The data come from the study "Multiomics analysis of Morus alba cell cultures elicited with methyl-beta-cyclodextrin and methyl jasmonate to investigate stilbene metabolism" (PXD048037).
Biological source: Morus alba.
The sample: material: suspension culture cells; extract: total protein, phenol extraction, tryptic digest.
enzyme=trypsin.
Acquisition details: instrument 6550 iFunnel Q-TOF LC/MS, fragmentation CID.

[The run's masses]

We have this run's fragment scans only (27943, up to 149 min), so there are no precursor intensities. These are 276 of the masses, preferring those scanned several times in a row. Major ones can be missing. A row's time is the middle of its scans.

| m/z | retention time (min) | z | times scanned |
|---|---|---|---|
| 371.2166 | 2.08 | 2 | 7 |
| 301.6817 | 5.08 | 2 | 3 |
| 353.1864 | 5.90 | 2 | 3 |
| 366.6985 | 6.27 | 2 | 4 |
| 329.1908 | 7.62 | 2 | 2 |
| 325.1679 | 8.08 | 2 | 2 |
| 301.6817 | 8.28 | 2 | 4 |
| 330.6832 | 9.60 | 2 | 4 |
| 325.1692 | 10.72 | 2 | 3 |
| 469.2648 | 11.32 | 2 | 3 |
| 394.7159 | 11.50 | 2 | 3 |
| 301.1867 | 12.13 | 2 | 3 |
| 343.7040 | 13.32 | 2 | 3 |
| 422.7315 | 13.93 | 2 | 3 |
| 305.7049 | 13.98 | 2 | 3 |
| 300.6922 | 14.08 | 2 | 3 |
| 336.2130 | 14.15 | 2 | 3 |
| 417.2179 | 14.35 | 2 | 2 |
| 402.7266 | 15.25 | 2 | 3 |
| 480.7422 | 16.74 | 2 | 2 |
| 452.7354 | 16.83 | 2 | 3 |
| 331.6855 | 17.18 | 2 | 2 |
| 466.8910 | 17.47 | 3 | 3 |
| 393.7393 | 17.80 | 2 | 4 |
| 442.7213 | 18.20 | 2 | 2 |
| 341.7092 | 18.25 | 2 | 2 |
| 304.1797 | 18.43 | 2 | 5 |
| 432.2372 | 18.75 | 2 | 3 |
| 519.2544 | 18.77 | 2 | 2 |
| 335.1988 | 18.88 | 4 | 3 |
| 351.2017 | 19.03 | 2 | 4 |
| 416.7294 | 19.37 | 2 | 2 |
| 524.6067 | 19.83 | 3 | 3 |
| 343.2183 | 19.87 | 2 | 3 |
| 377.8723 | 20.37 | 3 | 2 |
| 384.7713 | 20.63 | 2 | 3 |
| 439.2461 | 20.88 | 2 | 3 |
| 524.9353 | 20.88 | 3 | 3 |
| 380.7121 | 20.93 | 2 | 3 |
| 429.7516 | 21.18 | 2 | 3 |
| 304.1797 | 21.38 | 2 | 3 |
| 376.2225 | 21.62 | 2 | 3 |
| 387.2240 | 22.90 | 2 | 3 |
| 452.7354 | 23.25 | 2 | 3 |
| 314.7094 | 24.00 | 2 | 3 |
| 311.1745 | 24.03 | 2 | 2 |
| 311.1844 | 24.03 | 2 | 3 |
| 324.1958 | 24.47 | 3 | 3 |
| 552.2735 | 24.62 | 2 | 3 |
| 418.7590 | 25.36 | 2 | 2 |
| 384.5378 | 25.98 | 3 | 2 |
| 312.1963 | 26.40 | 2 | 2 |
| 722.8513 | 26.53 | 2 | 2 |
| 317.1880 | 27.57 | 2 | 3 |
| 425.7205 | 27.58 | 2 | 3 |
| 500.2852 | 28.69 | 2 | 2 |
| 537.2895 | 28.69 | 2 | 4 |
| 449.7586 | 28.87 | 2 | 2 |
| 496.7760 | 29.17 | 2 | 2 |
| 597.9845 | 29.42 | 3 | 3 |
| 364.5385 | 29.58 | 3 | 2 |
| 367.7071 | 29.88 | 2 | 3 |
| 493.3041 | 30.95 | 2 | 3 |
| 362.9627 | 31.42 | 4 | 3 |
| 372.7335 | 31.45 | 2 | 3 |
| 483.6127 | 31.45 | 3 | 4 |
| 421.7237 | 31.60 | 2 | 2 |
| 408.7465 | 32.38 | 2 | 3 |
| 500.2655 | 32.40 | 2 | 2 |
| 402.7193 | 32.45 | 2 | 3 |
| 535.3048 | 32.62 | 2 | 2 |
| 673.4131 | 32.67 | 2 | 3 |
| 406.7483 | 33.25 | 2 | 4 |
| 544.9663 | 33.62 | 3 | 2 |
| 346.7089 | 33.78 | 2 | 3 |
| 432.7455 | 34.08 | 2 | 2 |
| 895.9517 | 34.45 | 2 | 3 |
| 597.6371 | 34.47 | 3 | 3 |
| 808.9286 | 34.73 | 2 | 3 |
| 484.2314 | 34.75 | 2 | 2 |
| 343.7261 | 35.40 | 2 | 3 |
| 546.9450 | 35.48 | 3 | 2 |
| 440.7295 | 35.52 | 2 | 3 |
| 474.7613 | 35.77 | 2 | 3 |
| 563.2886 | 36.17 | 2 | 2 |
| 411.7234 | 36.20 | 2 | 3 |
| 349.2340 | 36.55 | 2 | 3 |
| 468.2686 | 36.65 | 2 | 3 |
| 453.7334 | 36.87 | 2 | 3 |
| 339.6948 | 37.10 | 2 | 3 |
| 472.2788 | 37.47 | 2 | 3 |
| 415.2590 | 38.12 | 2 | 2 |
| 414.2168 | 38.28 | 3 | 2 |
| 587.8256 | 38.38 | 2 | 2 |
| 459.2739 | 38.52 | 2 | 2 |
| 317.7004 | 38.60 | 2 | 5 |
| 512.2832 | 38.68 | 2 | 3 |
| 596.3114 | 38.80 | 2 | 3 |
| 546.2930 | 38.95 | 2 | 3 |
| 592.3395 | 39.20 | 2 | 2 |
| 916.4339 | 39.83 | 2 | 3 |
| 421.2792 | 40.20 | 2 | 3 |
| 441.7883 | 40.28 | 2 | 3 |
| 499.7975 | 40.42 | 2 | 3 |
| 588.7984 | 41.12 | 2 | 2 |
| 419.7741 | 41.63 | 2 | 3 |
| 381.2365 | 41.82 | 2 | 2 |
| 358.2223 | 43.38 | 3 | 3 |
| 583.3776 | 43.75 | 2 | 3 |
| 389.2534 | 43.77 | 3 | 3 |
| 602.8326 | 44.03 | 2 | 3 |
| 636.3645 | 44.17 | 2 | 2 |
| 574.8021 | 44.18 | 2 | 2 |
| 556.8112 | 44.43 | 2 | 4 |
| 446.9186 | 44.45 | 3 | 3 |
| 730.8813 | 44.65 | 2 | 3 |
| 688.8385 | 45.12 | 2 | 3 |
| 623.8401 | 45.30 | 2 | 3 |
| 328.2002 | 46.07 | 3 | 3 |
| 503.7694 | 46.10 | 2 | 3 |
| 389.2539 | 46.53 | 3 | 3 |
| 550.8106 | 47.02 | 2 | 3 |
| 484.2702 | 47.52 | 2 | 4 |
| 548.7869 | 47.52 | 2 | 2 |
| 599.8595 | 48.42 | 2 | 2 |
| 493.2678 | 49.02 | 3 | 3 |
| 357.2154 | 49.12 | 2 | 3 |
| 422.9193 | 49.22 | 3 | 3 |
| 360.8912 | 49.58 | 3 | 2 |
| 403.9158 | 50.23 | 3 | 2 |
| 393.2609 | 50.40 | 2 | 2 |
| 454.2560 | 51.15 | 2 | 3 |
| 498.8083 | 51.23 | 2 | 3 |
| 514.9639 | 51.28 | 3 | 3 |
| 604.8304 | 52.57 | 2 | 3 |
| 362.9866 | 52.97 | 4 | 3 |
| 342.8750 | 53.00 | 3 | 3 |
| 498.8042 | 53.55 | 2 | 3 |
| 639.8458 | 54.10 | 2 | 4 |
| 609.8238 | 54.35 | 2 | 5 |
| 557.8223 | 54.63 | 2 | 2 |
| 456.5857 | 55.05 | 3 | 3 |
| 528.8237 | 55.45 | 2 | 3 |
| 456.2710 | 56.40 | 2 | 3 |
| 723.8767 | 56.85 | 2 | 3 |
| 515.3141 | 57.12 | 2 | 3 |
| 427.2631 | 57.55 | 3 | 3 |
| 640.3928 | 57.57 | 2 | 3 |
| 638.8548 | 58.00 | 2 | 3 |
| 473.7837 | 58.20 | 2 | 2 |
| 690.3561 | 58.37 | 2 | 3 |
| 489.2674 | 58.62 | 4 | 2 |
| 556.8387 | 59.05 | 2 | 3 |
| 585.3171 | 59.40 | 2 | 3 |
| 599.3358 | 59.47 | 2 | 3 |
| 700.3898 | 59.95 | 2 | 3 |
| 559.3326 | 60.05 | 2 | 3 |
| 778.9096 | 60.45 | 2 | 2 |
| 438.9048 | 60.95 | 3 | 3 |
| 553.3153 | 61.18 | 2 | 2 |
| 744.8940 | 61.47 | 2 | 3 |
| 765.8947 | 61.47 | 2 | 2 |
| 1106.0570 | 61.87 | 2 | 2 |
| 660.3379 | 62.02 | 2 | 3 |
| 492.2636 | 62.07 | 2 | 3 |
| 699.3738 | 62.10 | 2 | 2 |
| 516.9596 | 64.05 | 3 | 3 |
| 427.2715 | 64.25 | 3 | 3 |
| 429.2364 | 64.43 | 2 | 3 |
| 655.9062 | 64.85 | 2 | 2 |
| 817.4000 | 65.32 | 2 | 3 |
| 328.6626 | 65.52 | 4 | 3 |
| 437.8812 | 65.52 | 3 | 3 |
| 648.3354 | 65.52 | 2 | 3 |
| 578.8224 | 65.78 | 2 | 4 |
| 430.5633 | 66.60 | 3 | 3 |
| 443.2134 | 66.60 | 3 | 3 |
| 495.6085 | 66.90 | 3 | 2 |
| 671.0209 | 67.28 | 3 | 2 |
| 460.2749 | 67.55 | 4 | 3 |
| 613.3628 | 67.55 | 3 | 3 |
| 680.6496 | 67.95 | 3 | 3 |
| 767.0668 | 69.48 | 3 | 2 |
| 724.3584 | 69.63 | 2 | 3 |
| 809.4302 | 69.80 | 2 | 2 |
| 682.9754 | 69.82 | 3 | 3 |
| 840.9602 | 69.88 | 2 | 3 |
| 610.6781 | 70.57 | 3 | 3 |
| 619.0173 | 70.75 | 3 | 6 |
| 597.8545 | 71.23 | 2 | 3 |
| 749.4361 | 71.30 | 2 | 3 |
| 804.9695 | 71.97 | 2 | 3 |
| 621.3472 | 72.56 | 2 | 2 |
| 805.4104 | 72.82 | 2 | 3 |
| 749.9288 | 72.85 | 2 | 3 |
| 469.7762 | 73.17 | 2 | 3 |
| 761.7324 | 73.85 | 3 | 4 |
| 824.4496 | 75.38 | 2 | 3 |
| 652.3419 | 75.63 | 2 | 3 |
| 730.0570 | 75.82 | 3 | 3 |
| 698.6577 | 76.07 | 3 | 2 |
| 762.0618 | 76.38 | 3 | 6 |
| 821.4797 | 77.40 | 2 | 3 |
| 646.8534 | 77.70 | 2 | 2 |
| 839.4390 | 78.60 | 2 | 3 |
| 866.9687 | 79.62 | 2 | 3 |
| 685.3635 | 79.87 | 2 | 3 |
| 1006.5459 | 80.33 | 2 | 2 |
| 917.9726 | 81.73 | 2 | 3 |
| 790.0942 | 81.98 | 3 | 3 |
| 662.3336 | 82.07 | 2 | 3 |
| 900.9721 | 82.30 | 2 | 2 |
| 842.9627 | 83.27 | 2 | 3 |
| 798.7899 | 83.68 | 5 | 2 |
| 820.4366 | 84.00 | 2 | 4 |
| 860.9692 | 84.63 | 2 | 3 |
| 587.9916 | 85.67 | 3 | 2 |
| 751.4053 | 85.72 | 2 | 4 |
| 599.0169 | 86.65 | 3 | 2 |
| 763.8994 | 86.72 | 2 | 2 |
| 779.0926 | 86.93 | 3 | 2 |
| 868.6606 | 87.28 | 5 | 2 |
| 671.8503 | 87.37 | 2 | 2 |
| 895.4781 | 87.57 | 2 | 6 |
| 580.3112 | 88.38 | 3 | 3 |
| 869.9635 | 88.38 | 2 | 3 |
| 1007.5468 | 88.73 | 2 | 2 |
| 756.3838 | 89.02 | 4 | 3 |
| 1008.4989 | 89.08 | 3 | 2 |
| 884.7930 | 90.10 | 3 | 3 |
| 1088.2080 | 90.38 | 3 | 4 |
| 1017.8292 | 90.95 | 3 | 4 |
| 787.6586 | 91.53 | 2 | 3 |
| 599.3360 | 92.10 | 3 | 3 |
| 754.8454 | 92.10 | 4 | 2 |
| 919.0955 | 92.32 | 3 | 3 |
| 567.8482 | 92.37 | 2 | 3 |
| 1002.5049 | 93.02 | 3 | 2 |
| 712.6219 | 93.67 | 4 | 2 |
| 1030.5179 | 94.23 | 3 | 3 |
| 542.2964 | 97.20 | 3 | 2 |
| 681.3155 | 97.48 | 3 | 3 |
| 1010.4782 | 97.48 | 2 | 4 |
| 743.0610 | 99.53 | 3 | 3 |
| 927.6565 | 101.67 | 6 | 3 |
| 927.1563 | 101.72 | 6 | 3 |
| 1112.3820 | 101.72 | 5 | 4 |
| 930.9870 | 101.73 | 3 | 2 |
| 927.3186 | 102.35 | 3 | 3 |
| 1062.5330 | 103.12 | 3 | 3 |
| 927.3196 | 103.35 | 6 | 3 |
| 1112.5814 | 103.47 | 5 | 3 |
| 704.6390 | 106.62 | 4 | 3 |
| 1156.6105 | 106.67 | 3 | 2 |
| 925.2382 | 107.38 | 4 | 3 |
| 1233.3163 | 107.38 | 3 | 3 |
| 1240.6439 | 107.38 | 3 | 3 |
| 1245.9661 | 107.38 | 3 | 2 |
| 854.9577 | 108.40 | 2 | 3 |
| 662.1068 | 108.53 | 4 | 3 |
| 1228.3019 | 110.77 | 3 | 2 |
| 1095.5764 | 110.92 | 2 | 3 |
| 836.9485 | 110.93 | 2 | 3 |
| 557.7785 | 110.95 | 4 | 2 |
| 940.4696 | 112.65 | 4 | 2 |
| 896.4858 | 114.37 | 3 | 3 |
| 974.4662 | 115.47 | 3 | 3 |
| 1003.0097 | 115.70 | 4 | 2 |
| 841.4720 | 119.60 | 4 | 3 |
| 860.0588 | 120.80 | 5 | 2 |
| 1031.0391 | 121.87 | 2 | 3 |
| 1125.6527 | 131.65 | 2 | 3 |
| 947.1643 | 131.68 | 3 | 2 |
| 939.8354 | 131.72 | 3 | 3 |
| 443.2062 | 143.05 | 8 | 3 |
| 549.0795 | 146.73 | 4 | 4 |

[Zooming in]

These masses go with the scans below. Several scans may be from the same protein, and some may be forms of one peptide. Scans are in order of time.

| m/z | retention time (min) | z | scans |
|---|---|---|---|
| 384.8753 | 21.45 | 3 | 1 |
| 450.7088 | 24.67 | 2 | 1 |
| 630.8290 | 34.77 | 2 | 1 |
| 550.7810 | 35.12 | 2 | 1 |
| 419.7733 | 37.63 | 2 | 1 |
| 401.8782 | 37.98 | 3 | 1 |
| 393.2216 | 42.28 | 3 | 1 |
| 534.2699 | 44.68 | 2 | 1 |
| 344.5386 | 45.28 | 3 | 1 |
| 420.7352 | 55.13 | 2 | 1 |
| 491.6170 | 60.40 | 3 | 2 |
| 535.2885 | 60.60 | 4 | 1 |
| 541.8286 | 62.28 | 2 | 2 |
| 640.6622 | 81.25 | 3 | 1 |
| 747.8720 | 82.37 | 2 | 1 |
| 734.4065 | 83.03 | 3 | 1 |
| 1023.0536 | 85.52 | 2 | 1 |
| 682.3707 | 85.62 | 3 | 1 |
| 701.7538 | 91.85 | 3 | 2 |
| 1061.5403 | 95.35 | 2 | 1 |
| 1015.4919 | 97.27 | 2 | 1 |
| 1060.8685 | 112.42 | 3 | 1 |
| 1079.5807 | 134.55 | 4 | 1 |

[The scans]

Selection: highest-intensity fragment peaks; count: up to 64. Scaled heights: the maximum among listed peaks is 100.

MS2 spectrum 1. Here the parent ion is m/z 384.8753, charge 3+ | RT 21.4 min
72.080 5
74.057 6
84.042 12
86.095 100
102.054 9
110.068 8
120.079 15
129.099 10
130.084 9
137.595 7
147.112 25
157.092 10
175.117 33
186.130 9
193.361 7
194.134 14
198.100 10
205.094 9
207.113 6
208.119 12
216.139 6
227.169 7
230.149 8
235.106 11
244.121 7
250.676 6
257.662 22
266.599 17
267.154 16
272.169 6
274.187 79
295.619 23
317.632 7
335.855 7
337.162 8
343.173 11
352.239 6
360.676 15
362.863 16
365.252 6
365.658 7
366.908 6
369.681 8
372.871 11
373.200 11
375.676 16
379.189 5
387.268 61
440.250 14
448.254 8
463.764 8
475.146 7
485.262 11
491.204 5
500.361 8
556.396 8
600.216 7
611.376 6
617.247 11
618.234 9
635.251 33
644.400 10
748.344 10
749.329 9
Peak annotations:
72.08	immonium V
84.04	immonium E-H2O
86.10	immonium L/I
102.05	a1
110.07	immonium H
137.60	y2++
175.12	y1
194.13	y3++
250.68	y4++
274.19	y2
379.19	precursor-NH3+++
387.27	y3
448.25	y8++
491.20	b4-H2O
500.36	y4
635.25	b6-H2O
644.40	y6
748.34	b7-H2O
749.33	b7-NH3
Suggested sequence: EQNHGSLLVR (confidence 0.99)
Source protein: Serine/arginine-rich splicing factor 12 (L484_011419, W9SPT4, Morus notabilis)

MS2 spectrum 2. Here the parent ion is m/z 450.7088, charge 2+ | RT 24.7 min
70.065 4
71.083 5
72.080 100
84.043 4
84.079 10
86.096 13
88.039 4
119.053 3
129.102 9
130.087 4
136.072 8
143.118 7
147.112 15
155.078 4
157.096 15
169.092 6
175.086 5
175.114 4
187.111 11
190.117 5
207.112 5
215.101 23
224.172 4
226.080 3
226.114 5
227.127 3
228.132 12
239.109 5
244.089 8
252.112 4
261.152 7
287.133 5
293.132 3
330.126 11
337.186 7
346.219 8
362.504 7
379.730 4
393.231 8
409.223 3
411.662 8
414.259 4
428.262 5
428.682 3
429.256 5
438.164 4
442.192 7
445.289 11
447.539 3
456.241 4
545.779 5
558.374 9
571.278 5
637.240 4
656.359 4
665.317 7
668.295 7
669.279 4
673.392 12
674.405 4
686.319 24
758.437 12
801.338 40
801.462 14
Peak annotations:
72.08	immonium V
84.08	immonium K-NH3
88.04	immonium D
129.10	y1-H2O
130.09	y1-NH3
147.11	y1
187.11	a2
215.10	b2
261.15	y2
330.13	b3
442.19	precursor-NH3++
571.28	y4
668.30	y5-H2O
669.28	y5-NH3
686.32	y5
801.34	y6
Suggested sequence: VDDYFNK (confidence 0.98)
Source protein: UDP-arabinopyranose mutase (L484_007366, W9QXM6, Morus notabilis)

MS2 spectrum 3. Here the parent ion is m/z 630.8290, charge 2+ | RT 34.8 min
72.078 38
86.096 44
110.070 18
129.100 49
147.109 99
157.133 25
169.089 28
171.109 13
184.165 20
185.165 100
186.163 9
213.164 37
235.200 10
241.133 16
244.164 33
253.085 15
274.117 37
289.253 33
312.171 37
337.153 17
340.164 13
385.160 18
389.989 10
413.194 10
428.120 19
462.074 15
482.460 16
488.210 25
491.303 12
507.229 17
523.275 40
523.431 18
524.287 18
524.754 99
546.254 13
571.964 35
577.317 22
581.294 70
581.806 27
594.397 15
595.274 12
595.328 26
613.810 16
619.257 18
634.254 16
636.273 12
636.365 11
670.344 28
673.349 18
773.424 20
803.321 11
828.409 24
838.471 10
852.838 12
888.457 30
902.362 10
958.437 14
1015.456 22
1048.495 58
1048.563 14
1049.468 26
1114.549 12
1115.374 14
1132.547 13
Peak annotations:
72.08	immonium V
86.10	immonium L/I
110.07	immonium H
129.10	y1-H2O
185.17	a2
488.21	b4
524.75	y9++
581.29	y10++
636.37	y6
773.42	y7
888.46	y8
958.44	b8
1015.46	b9
1048.50	y9
1114.55	b10
Suggested sequence: VIC(cam)DHLGYGVK (confidence 0.90)
Source protein: UDP-arabinopyranose mutase (L484_007366, W9QXM6, Morus notabilis)

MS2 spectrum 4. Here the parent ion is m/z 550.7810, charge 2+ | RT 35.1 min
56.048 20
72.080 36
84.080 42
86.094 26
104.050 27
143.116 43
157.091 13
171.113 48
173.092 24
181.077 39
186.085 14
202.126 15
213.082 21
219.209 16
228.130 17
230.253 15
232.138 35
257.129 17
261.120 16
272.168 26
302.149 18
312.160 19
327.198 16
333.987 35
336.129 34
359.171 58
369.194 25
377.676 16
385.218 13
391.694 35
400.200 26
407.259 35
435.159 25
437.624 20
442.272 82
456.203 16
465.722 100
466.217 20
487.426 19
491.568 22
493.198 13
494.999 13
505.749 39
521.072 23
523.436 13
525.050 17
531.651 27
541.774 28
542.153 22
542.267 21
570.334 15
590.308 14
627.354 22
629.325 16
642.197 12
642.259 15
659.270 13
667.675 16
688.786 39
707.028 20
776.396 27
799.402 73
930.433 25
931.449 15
Peak annotations:
86.09	immonium L/I
104.05	immonium M
143.12	a2
171.11	b2
186.09	int(GQ)
232.14	y2
302.15	b3
359.17	b4
391.69	y8-NH3++
400.20	y8++
442.27	y4
465.72	y9++
541.77	precursor-H2O++
542.27	precursor-NH3++
570.33	y5
627.35	y6
642.26	b7-NH3
659.27	b7
799.40	y8
930.43	y9
Suggested sequence: GLMGDGQPIGR (confidence 0.99)
Source protein: UDP-arabinopyranose mutase (L484_007366, W9QXM6, Morus notabilis)

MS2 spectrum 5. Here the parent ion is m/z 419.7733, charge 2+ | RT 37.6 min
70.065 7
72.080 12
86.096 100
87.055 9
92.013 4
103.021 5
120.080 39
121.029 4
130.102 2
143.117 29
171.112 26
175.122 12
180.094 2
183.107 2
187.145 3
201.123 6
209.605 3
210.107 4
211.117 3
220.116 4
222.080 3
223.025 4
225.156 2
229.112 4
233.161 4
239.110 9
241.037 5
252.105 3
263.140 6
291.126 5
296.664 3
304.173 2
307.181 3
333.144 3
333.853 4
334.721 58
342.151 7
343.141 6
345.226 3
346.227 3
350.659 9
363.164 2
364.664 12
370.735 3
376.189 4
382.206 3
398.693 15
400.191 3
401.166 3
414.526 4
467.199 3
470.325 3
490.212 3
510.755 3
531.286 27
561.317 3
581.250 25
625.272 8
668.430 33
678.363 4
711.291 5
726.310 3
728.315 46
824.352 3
Peak annotations:
70.07	immonium P
72.08	immonium V
86.10	immonium L/I
143.12	a2
171.11	b2
334.72	y6++
470.33	y4
668.43	y6
Suggested sequence: VAPTPLLK (confidence 0.35)
Source protein: UDP-arabinopyranose mutase (L484_007366, W9QXM6, Morus notabilis), if the peptide is right

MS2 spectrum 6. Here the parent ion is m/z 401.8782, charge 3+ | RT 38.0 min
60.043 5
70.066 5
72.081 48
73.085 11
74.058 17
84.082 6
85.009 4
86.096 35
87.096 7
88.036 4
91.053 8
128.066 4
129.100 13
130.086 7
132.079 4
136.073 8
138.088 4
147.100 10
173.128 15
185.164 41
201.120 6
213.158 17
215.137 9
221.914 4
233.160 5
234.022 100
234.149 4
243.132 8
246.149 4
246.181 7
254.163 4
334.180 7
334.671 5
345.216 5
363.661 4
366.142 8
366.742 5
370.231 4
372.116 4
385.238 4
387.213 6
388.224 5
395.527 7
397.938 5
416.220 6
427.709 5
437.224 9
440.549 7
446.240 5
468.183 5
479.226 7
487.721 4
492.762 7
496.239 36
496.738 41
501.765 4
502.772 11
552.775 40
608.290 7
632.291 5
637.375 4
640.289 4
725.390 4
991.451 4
Peak annotations:
72.08	immonium V
73.09	immonium V iso1
74.06	y1++
86.10	immonium L/I
129.10	y1-H2O
130.09	y1-NH3
136.07	immonium Y
185.16	a2
213.16	b2
246.18	y2
387.21	y7++
487.72	y9-NH3++
496.24	y9++
496.74	y9++ iso1
552.78	y10++
991.45	y9
Suggested sequence: VICDHLGYGVK (confidence 0.35)
Source protein: UDP-arabinopyranose mutase (L484_007366, W9QXM6, Morus notabilis), if the peptide is right

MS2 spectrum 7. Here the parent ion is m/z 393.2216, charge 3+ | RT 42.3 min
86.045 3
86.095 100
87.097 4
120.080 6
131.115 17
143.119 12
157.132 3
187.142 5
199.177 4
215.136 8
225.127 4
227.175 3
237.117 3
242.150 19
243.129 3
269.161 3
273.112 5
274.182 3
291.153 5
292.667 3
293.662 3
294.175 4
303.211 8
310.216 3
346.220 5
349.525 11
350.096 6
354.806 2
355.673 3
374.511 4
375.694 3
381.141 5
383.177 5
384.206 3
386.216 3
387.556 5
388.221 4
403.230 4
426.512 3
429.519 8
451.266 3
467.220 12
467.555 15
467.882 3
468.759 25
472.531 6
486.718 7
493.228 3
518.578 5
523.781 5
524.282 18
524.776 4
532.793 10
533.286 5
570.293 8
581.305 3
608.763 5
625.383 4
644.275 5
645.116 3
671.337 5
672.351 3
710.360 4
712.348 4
Peak annotations:
86.10	immonium L/I
225.13	b2-NH3
227.18	int(LL)
242.15	b2
291.15	y4++
303.21	y2
355.67	y5++
387.56	precursor-NH3+++
468.76	y7++
523.78	y8-H2O++
524.28	y8-NH3++
532.79	y8++
581.31	y4
710.36	y5
Suggested sequence: LQLLEYDKR (confidence 0.70)
Source protein: Protein-lysine N-methyltransferase L484_012428 (L484_012428, W9S133, Morus notabilis), if the peptide is right

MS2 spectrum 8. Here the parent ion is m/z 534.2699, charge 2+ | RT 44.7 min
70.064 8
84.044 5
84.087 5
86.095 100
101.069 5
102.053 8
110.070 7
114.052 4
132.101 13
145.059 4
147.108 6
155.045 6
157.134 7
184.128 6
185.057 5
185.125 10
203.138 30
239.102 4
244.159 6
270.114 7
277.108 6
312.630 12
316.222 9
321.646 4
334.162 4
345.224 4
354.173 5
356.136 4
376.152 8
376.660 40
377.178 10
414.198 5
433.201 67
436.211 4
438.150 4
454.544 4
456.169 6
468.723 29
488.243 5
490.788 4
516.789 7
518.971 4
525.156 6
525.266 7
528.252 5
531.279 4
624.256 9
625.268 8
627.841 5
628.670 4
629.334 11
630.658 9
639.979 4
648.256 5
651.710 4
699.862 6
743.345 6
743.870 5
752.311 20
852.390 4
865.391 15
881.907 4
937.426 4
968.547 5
Peak annotations:
70.06	immonium P
84.04	immonium Q-NH3
86.10	immonium L/I
101.07	immonium Q
110.07	immonium H
132.10	y1
203.14	y2
277.11	b5++
312.63	b6++
316.22	y3
376.66	b7++
433.20	b8++
438.15	b4-H2O
456.17	b4
468.72	b9++
525.27	precursor-H2O++
624.26	b6
752.31	b7
865.39	b8
Suggested sequence: HGC(cam)TPAQLAL (confidence 0.99)
Source protein: Putative aldo-keto reductase 1 (L484_024588, W9RQW4, Morus notabilis)

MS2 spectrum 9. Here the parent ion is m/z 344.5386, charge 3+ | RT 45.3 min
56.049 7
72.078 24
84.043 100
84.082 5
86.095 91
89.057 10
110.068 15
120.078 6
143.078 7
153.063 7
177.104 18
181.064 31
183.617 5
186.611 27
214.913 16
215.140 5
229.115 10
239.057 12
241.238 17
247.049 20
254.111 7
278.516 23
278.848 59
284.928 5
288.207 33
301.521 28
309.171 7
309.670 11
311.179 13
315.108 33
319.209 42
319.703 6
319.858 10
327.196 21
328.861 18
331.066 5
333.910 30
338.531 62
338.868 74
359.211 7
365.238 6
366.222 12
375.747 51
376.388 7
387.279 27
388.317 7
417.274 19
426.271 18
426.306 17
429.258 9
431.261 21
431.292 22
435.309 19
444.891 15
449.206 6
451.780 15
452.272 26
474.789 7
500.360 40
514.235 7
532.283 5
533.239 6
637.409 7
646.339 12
Peak annotations: no ion series assigned
Suggested sequence: no confident match

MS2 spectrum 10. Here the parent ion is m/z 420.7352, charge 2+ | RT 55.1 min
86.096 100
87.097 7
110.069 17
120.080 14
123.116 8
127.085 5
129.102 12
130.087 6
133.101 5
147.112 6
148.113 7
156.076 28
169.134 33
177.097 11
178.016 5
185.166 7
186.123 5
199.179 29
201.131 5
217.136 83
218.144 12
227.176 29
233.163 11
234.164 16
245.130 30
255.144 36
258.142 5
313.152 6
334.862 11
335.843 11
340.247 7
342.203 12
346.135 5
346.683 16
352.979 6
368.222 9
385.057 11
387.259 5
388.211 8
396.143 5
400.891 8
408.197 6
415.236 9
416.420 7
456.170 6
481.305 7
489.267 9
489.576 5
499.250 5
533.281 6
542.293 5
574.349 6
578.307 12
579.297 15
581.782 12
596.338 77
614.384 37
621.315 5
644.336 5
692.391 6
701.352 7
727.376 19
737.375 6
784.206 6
Peak annotations:
86.10	immonium L/I
110.07	immonium H
156.08	y1
199.18	int(LI-CO)
217.14	a2
227.18	int(LI)
245.13	b2
255.14	y2
342.20	int(DLI)
368.22	y3
481.31	y4
596.34	y5
727.38	y6
Suggested sequence: LMDLIVH (confidence 0.99)
Source protein: Endoplasmin-like protein (L484_026500, W9QZ15, Morus notabilis)

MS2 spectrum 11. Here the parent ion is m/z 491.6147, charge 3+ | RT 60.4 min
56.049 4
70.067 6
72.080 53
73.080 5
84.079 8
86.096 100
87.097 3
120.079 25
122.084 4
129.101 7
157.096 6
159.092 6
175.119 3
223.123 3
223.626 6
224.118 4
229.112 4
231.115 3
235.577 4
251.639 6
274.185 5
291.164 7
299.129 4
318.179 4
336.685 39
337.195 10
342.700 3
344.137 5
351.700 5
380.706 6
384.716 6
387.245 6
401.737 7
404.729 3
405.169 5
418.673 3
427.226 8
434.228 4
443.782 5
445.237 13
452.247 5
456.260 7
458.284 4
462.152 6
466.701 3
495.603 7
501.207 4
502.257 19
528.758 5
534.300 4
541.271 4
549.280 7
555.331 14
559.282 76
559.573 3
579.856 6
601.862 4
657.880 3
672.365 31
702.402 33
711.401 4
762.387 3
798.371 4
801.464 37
Peak annotations: no ion series assigned
Suggested sequence: unknown

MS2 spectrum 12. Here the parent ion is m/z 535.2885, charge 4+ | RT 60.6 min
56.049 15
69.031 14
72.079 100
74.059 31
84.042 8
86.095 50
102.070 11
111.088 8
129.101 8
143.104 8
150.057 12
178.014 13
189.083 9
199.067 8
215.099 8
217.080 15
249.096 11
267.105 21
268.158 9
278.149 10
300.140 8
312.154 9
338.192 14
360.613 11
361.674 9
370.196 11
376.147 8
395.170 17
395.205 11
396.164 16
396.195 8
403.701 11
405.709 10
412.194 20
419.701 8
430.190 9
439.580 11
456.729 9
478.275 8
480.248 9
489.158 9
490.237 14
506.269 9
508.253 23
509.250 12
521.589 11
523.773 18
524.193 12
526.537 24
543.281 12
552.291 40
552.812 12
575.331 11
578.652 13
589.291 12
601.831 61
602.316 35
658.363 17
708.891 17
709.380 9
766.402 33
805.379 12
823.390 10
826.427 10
Peak annotations:
72.08	immonium V
74.06	y1++
86.10	immonium L/I
129.10	y1-H2O
189.08	b3-H2O++
215.10	int(VD)
217.08	int(DT)
249.10	b2-H2O
267.11	b2
278.15	y2
361.67	b6++
395.17	b3
412.19	b7++
478.28	int(HQIV)
490.24	b4-H2O
506.27	y4
508.25	b4
523.77	y9++
543.28	y10-H2O++
552.29	y10++
601.83	y11++
658.36	y12++
708.89	y13++
766.40	y14++
805.38	b7-H2O
823.39	b7
Suggested sequence: EHQIVDTLVGPSLKDEVMK (confidence 0.90)
Source protein: Small ribosomal subunit protein uS5 (L484_005567, W9QVZ3, Morus notabilis)

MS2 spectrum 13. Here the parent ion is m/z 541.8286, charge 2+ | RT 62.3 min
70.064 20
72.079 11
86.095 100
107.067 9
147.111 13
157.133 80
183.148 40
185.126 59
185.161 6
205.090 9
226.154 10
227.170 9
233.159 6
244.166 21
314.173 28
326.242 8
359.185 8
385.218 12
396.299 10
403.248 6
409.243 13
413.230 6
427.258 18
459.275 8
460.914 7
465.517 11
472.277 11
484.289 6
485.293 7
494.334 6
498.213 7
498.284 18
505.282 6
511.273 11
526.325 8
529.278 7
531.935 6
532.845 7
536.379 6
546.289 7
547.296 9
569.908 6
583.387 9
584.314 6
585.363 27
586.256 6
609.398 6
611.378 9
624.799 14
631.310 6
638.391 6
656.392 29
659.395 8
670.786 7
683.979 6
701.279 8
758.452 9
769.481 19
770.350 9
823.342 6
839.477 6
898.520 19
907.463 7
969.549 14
Peak annotations:
70.06	immonium P
86.10	immonium L/I
147.11	y1
157.13	a2
185.13	b2
226.15	y2-H2O
244.17	y2
314.17	b3
409.24	b4-H2O
427.26	b4
472.28	y4
485.29	y9++
498.28	b5
585.36	y5
611.38	b6
638.39	y6-H2O
656.39	y6
769.48	y7
839.48	b8
898.52	y8
969.55	y9
Suggested sequence: LAELALIDPK (confidence 0.99)
Source protein: Putative transcription factor PosF21 (L484_016125, W9QIN9, Morus notabilis)

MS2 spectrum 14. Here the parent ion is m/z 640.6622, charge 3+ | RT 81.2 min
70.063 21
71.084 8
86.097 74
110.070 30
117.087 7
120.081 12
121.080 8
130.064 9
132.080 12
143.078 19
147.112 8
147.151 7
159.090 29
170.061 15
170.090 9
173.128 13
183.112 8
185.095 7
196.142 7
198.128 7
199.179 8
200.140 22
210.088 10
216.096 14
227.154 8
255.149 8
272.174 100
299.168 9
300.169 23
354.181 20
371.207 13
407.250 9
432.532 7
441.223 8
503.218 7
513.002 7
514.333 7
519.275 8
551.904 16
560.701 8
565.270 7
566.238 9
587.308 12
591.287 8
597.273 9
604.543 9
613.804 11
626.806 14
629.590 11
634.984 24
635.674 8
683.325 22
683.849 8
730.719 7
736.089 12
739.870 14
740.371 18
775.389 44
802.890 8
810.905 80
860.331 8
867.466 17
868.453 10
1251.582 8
Peak annotations:
86.10	immonium L/I
110.07	immonium H
120.08	immonium F
159.09	immonium W
216.10	int(NT)
272.17	a2
299.17	int(AIN)
300.17	b2
371.21	b3
565.27	y5
634.98	precursor-NH3+++
683.33	y12++
739.87	y13++
740.37	y13++ iso1
775.39	y14++
810.91	y15++
Suggested sequence: WLAAINTTFSHIEGGFR (confidence 0.90)
Source protein: ATPase family AAA domain-containing protein 3 (L484_014591, W9RLP8, Morus notabilis)

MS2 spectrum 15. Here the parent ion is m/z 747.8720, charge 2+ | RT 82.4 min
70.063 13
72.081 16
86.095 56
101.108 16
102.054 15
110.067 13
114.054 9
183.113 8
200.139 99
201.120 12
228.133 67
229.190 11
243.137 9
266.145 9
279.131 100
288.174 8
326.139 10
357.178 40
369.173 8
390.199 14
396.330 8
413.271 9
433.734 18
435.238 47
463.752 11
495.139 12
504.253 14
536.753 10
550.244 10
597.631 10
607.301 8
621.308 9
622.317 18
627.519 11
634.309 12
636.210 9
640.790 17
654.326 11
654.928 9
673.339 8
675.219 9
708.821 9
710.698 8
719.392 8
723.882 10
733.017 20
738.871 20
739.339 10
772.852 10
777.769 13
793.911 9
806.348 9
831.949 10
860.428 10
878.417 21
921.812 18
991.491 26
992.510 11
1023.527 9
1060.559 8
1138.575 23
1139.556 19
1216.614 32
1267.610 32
Peak annotations:
70.06	immonium P
86.10	immonium L/I
102.05	immonium E
200.14	a2
228.13	b2
279.13	y2
357.18	b3
435.24	y3
504.25	b4
621.31	y4
634.31	y9++
738.87	precursor-H2O++
878.42	y6
991.49	y7
1138.58	y8
1216.61	b9
1267.61	y9
Suggested sequence: NLEFLEQWRPY (confidence 0.99)
Source protein: UDP-arabinopyranose mutase (L484_007366, W9QXM6, Morus notabilis)

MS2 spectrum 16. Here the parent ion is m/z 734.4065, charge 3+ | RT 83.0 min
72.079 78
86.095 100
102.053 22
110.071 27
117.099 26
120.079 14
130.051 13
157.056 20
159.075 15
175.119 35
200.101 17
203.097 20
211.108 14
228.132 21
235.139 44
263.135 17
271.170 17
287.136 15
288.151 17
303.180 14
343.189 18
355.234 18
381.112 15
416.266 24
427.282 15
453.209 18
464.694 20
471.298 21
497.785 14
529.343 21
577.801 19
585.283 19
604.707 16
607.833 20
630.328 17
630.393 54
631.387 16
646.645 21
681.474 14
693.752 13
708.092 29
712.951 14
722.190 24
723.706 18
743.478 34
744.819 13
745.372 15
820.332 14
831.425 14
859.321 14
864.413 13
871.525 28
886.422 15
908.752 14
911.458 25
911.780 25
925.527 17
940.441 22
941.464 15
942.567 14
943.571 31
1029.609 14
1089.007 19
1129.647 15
Peak annotations:
72.08	immonium V
86.10	immonium L/I
175.12	y1
211.11	b2-NH3
228.13	b2
287.14	int(SAQ)
303.18	y2
355.23	int(LLQ)
416.27	y3
529.34	y4
630.39	y5
743.48	y6
871.53	y7
942.57	y8
1029.61	y9
Suggested sequence: VQTLQTEATSLSAQLTLLQR (confidence 0.99)
Source protein: Putative transcription factor PosF21 (L484_016125, W9QIN9, Morus notabilis)

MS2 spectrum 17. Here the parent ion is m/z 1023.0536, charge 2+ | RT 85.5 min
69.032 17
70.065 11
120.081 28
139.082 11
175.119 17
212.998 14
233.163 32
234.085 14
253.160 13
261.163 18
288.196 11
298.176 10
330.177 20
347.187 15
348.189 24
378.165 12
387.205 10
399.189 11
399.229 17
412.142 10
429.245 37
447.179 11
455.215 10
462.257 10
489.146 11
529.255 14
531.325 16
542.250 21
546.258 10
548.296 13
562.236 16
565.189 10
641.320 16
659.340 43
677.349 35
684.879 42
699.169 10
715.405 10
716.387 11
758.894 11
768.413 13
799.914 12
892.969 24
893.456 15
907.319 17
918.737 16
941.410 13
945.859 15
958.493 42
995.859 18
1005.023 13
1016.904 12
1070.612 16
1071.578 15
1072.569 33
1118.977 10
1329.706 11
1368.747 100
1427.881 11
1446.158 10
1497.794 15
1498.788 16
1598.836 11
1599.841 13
Peak annotations:
70.07	immonium P
120.08	immonium F
175.12	y1
233.16	a2
261.16	b2
298.18	int(PSL)
330.18	b3-H2O
348.19	b3
399.23	y3-H2O
429.25	b4-H2O
659.34	b6-H2O
677.35	b6
684.88	y13++
715.41	y6
799.91	y15++
892.97	y17++
958.49	y9
1071.58	y10
1368.75	y13
1497.79	y14
1498.79	y14 iso1
1598.84	y15
1599.84	y15 iso1
Suggested sequence: FLSVTEPSLLGDAGQLEIR (confidence 0.99)
Source protein: Endoplasmin-like protein (L484_026500, W9QZ15, Morus notabilis)

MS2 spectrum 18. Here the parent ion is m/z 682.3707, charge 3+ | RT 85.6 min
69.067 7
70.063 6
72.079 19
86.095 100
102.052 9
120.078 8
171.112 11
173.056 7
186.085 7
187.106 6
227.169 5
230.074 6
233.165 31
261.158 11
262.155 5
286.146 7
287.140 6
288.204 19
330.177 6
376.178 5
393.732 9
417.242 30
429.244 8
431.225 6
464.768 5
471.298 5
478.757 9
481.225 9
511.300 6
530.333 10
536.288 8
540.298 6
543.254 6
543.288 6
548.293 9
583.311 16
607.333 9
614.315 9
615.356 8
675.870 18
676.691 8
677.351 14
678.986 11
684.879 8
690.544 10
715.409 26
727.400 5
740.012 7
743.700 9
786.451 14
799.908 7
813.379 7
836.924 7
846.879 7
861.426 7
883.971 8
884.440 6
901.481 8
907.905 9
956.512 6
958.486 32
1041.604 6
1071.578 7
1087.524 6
Same neutral mass as scan 17, at another charge and at about the same time. Recurring here: scan 17's b2, b6, y6, y9, y10, y13++ and y15++.
Peak annotations:
70.06	immonium P
72.08	immonium V
86.10	immonium L/I
120.08	immonium F
171.11	int(LG)
173.06	int(GD)
187.11	int(SV)
233.17	a2
261.16	b2
288.20	y2
330.18	b3-H2O
393.73	y7++
417.24	y3
429.24	b4-H2O
530.33	y4
536.29	y10++
583.31	int(PSLLGD)
675.87	y13-H2O++
676.69	precursor-NH3+++
677.35	b6
684.88	y13++
715.41	y6
786.45	y7
799.91	y15++
861.43	b8
883.97	y17-H2O++
884.44	y8-NH3
901.48	y8
956.51	b9-H2O
958.49	y9
1071.58	y10
Suggested sequence: FLSVTEPSLLGDAGQLEIR (confidence 0.99)
Source protein: Endoplasmin-like protein (L484_026500, W9QZ15, Morus notabilis)

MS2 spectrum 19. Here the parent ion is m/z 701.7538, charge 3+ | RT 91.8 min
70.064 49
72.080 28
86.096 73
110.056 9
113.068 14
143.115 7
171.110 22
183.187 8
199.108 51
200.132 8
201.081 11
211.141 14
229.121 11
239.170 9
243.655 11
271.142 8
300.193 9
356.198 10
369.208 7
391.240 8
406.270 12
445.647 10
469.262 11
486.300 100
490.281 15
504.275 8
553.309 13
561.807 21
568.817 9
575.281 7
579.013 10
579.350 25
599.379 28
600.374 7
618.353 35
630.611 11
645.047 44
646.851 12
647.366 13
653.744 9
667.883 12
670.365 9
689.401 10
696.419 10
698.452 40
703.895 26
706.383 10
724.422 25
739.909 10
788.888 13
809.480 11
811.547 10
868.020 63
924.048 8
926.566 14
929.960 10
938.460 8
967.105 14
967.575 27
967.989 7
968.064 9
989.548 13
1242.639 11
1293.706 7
Peak annotations:
70.06	immonium P
72.08	immonium V
86.10	immonium L/I
143.12	a2
171.11	b2
199.11	int(PT)
211.14	int(PL)
243.66	y4++
300.19	y5++
369.21	b4
406.27	y7++
486.30	y4
579.35	b6
599.38	y5
645.05	y17+++
646.85	b12++
698.45	y6
809.48	b15++
811.55	y7
868.02	y15++
926.57	y8
Suggested sequence: VAPTPLLKDELDIVIPTIR (confidence 0.90)
Source protein: UDP-arabinopyranose mutase (L484_007366, W9QXM6, Morus notabilis)

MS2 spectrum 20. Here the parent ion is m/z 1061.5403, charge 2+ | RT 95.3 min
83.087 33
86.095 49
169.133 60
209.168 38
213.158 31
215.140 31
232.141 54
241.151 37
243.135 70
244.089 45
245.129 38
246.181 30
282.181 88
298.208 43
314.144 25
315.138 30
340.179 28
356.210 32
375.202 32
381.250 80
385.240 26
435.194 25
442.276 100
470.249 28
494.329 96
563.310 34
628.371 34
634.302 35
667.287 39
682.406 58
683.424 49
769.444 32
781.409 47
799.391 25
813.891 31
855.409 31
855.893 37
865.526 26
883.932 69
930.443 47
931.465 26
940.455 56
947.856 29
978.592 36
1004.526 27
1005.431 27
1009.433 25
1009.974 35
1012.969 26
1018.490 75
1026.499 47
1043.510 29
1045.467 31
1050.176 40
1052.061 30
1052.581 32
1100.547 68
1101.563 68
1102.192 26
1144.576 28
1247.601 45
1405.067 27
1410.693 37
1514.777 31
Compared with scan 4, the neutral mass is about 1021.52 Da heavier. The peaks in common include scan 4's y2, y4, y8 and y9.
Peak annotations:
86.10	immonium L/I
215.14	a2
232.14	y2
243.14	b2
381.25	int(LIGP)
442.28	y4
563.31	b6-H2O
667.29	int(PAMYFG)
781.41	y8-H2O
799.39	y8
855.41	y16++
883.93	y17++
930.44	y9
931.47	y18-H2O++
940.46	y18++
1026.50	y10-NH3
1043.51	y10
1100.55	y11
1247.60	y12
1410.69	y13
Suggested sequence: ELIGPAMYFGLMGDGQPIGR (confidence 0.90)
Source protein: UDP-arabinopyranose mutase (L484_007366, W9QXM6, Morus notabilis)

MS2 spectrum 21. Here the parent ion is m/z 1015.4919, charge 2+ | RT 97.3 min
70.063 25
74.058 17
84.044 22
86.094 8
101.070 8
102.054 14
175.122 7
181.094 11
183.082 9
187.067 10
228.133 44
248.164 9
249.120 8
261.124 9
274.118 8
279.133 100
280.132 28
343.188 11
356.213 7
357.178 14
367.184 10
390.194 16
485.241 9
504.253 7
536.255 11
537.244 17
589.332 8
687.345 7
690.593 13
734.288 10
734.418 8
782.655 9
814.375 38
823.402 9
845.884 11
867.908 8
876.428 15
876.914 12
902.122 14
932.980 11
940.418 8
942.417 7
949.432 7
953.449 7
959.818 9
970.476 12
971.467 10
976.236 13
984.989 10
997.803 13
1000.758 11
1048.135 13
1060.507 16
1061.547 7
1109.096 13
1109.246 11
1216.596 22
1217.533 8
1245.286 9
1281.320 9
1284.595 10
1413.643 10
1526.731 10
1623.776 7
Compared with scan 15, this peptide measures about 535.24 Da heavier. Shared peaks include scan 15's b2, b3, b4, b9 and y2. Shifted by that mass: scan 15's y3 to 970.48 (y7 here), y6 to 1413.64 (y10 here), y7 to 1526.73 (y11 here).
Peak annotations:
70.06	immonium P
84.04	immonium E-H2O
86.09	immonium L/I
101.07	immonium Q
102.05	immonium E
228.13	b2
261.12	y2-H2O
279.13	y2
343.19	int(WR)
357.18	b3
504.25	b4
537.24	y4-NH3
814.38	y6
867.91	b13-NH3++
876.43	b13++
953.45	y7-NH3
970.48	y7
1060.51	b8
1216.60	b9
1284.60	y9
1413.64	y10
1526.73	y11
1623.78	b12
Suggested sequence: NLEFLEQWRPYFQPY (confidence 0.99)
Source protein: UDP-arabinopyranose mutase (L484_007366, W9QXM6, Morus notabilis)

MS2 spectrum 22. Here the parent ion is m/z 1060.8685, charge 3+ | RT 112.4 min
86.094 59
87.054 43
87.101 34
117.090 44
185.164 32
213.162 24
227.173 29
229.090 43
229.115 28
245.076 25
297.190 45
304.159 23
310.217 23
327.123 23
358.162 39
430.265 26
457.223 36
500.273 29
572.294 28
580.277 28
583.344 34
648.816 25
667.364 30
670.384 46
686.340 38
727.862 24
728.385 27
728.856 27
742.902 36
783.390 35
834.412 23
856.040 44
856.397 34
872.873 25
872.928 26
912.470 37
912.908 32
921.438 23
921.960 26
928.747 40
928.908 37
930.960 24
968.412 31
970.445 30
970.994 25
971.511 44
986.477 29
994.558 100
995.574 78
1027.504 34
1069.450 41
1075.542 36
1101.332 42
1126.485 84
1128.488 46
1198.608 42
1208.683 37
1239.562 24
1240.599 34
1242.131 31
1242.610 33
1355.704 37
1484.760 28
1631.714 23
Peak annotations: no ion series assigned
Suggested sequence: not identified

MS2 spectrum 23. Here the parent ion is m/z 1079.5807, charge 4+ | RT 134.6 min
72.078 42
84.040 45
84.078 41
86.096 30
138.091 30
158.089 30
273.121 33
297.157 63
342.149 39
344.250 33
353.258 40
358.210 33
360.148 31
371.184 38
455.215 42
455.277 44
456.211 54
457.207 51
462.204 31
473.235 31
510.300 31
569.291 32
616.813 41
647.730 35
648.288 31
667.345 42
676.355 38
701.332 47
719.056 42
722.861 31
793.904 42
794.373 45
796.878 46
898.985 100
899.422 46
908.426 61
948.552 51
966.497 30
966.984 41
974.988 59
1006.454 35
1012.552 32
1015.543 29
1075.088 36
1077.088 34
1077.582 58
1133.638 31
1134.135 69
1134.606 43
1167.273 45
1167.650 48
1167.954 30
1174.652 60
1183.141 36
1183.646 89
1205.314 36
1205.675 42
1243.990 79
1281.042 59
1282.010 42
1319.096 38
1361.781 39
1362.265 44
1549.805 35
Peak annotations: no ion series assigned
Suggested sequence: no confident match

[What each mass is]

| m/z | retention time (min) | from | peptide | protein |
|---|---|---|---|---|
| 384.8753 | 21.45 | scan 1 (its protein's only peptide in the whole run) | EQNHGSLLVR | Serine/arginine-rich splicing factor 12 (W9SPT4) (rests on one peptide) |
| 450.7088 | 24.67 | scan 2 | VDDYFNK | UDP-arabinopyranose mutase (W9QXM6) |
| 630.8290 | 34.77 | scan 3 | VIC(cam)DHLGYGVK | UDP-arabinopyranose mutase (W9QXM6) |
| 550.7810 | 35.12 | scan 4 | GLMGDGQPIGR | UDP-arabinopyranose mutase (W9QXM6) |
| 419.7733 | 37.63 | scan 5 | VAPTPLLK (only a guess) | UDP-arabinopyranose mutase (W9QXM6), if the peptide is right |
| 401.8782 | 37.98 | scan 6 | VICDHLGYGVK (only a guess) | UDP-arabinopyranose mutase (W9QXM6), if the peptide is right |
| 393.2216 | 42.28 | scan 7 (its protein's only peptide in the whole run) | LQLLEYDKR (uncertain) | Protein-lysine N-methyltransferase L484_012428 (W9S133), if the peptide is right (rests on one peptide) |
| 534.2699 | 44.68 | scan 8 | HGC(cam)TPAQLAL | Putative aldo-keto reductase 1 (W9RQW4) |
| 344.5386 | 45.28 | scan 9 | unlabelled | - |
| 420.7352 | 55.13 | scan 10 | LMDLIVH | Endoplasmin-like protein (W9QZ15) |
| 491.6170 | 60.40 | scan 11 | unlabelled | - |
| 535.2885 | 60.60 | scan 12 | EHQIVDTLVGPSLKDEVMK | Small ribosomal subunit protein uS5 (W9QVZ3) |
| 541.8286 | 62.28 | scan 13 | LAELALIDPK | Putative transcription factor PosF21 (W9QIN9) |
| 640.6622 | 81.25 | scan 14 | WLAAINTTFSHIEGGFR | ATPase family AAA domain-containing protein 3 (W9RLP8) |
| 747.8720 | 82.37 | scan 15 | NLEFLEQWRPY | UDP-arabinopyranose mutase (W9QXM6) |
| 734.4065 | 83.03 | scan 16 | VQTLQTEATSLSAQLTLLQR | Putative transcription factor PosF21 (W9QIN9) |
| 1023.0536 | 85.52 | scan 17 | FLSVTEPSLLGDAGQLEIR | Endoplasmin-like protein (W9QZ15) |
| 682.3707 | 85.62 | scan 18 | FLSVTEPSLLGDAGQLEIR | Endoplasmin-like protein (W9QZ15) |
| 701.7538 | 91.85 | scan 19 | VAPTPLLKDELDIVIPTIR | UDP-arabinopyranose mutase (W9QXM6) |
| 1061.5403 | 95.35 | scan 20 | ELIGPAMYFGLMGDGQPIGR | UDP-arabinopyranose mutase (W9QXM6) |
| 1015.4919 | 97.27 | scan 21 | NLEFLEQWRPYFQPY | UDP-arabinopyranose mutase (W9QXM6) |
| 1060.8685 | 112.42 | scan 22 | unlabelled | - |
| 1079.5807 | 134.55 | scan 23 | unlabelled | - |

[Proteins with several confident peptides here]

- Scans 2, 3, 4, 15, 19, 20 and 21: 7 peptides of UDP-arabinopyranose mutase (L484_007366, W9QXM6, Morus notabilis). These scans cover residues 6-39, 218-237, 249-259 and 324-330 of its 365 residues. Scans 5 and 6 may belong here too.
- Scans 10, 17 and 18: 2 peptides of Endoplasmin-like protein (L484_026500, W9QZ15, Morus notabilis). These scans cover residues 95-101 and 127-145 of its 809 residues.
- Scans 13 and 16: 2 peptides of Putative transcription factor PosF21 (L484_016125, W9QIN9, Morus notabilis). These scans cover residues 221-230 and 260-279 of its 429 residues.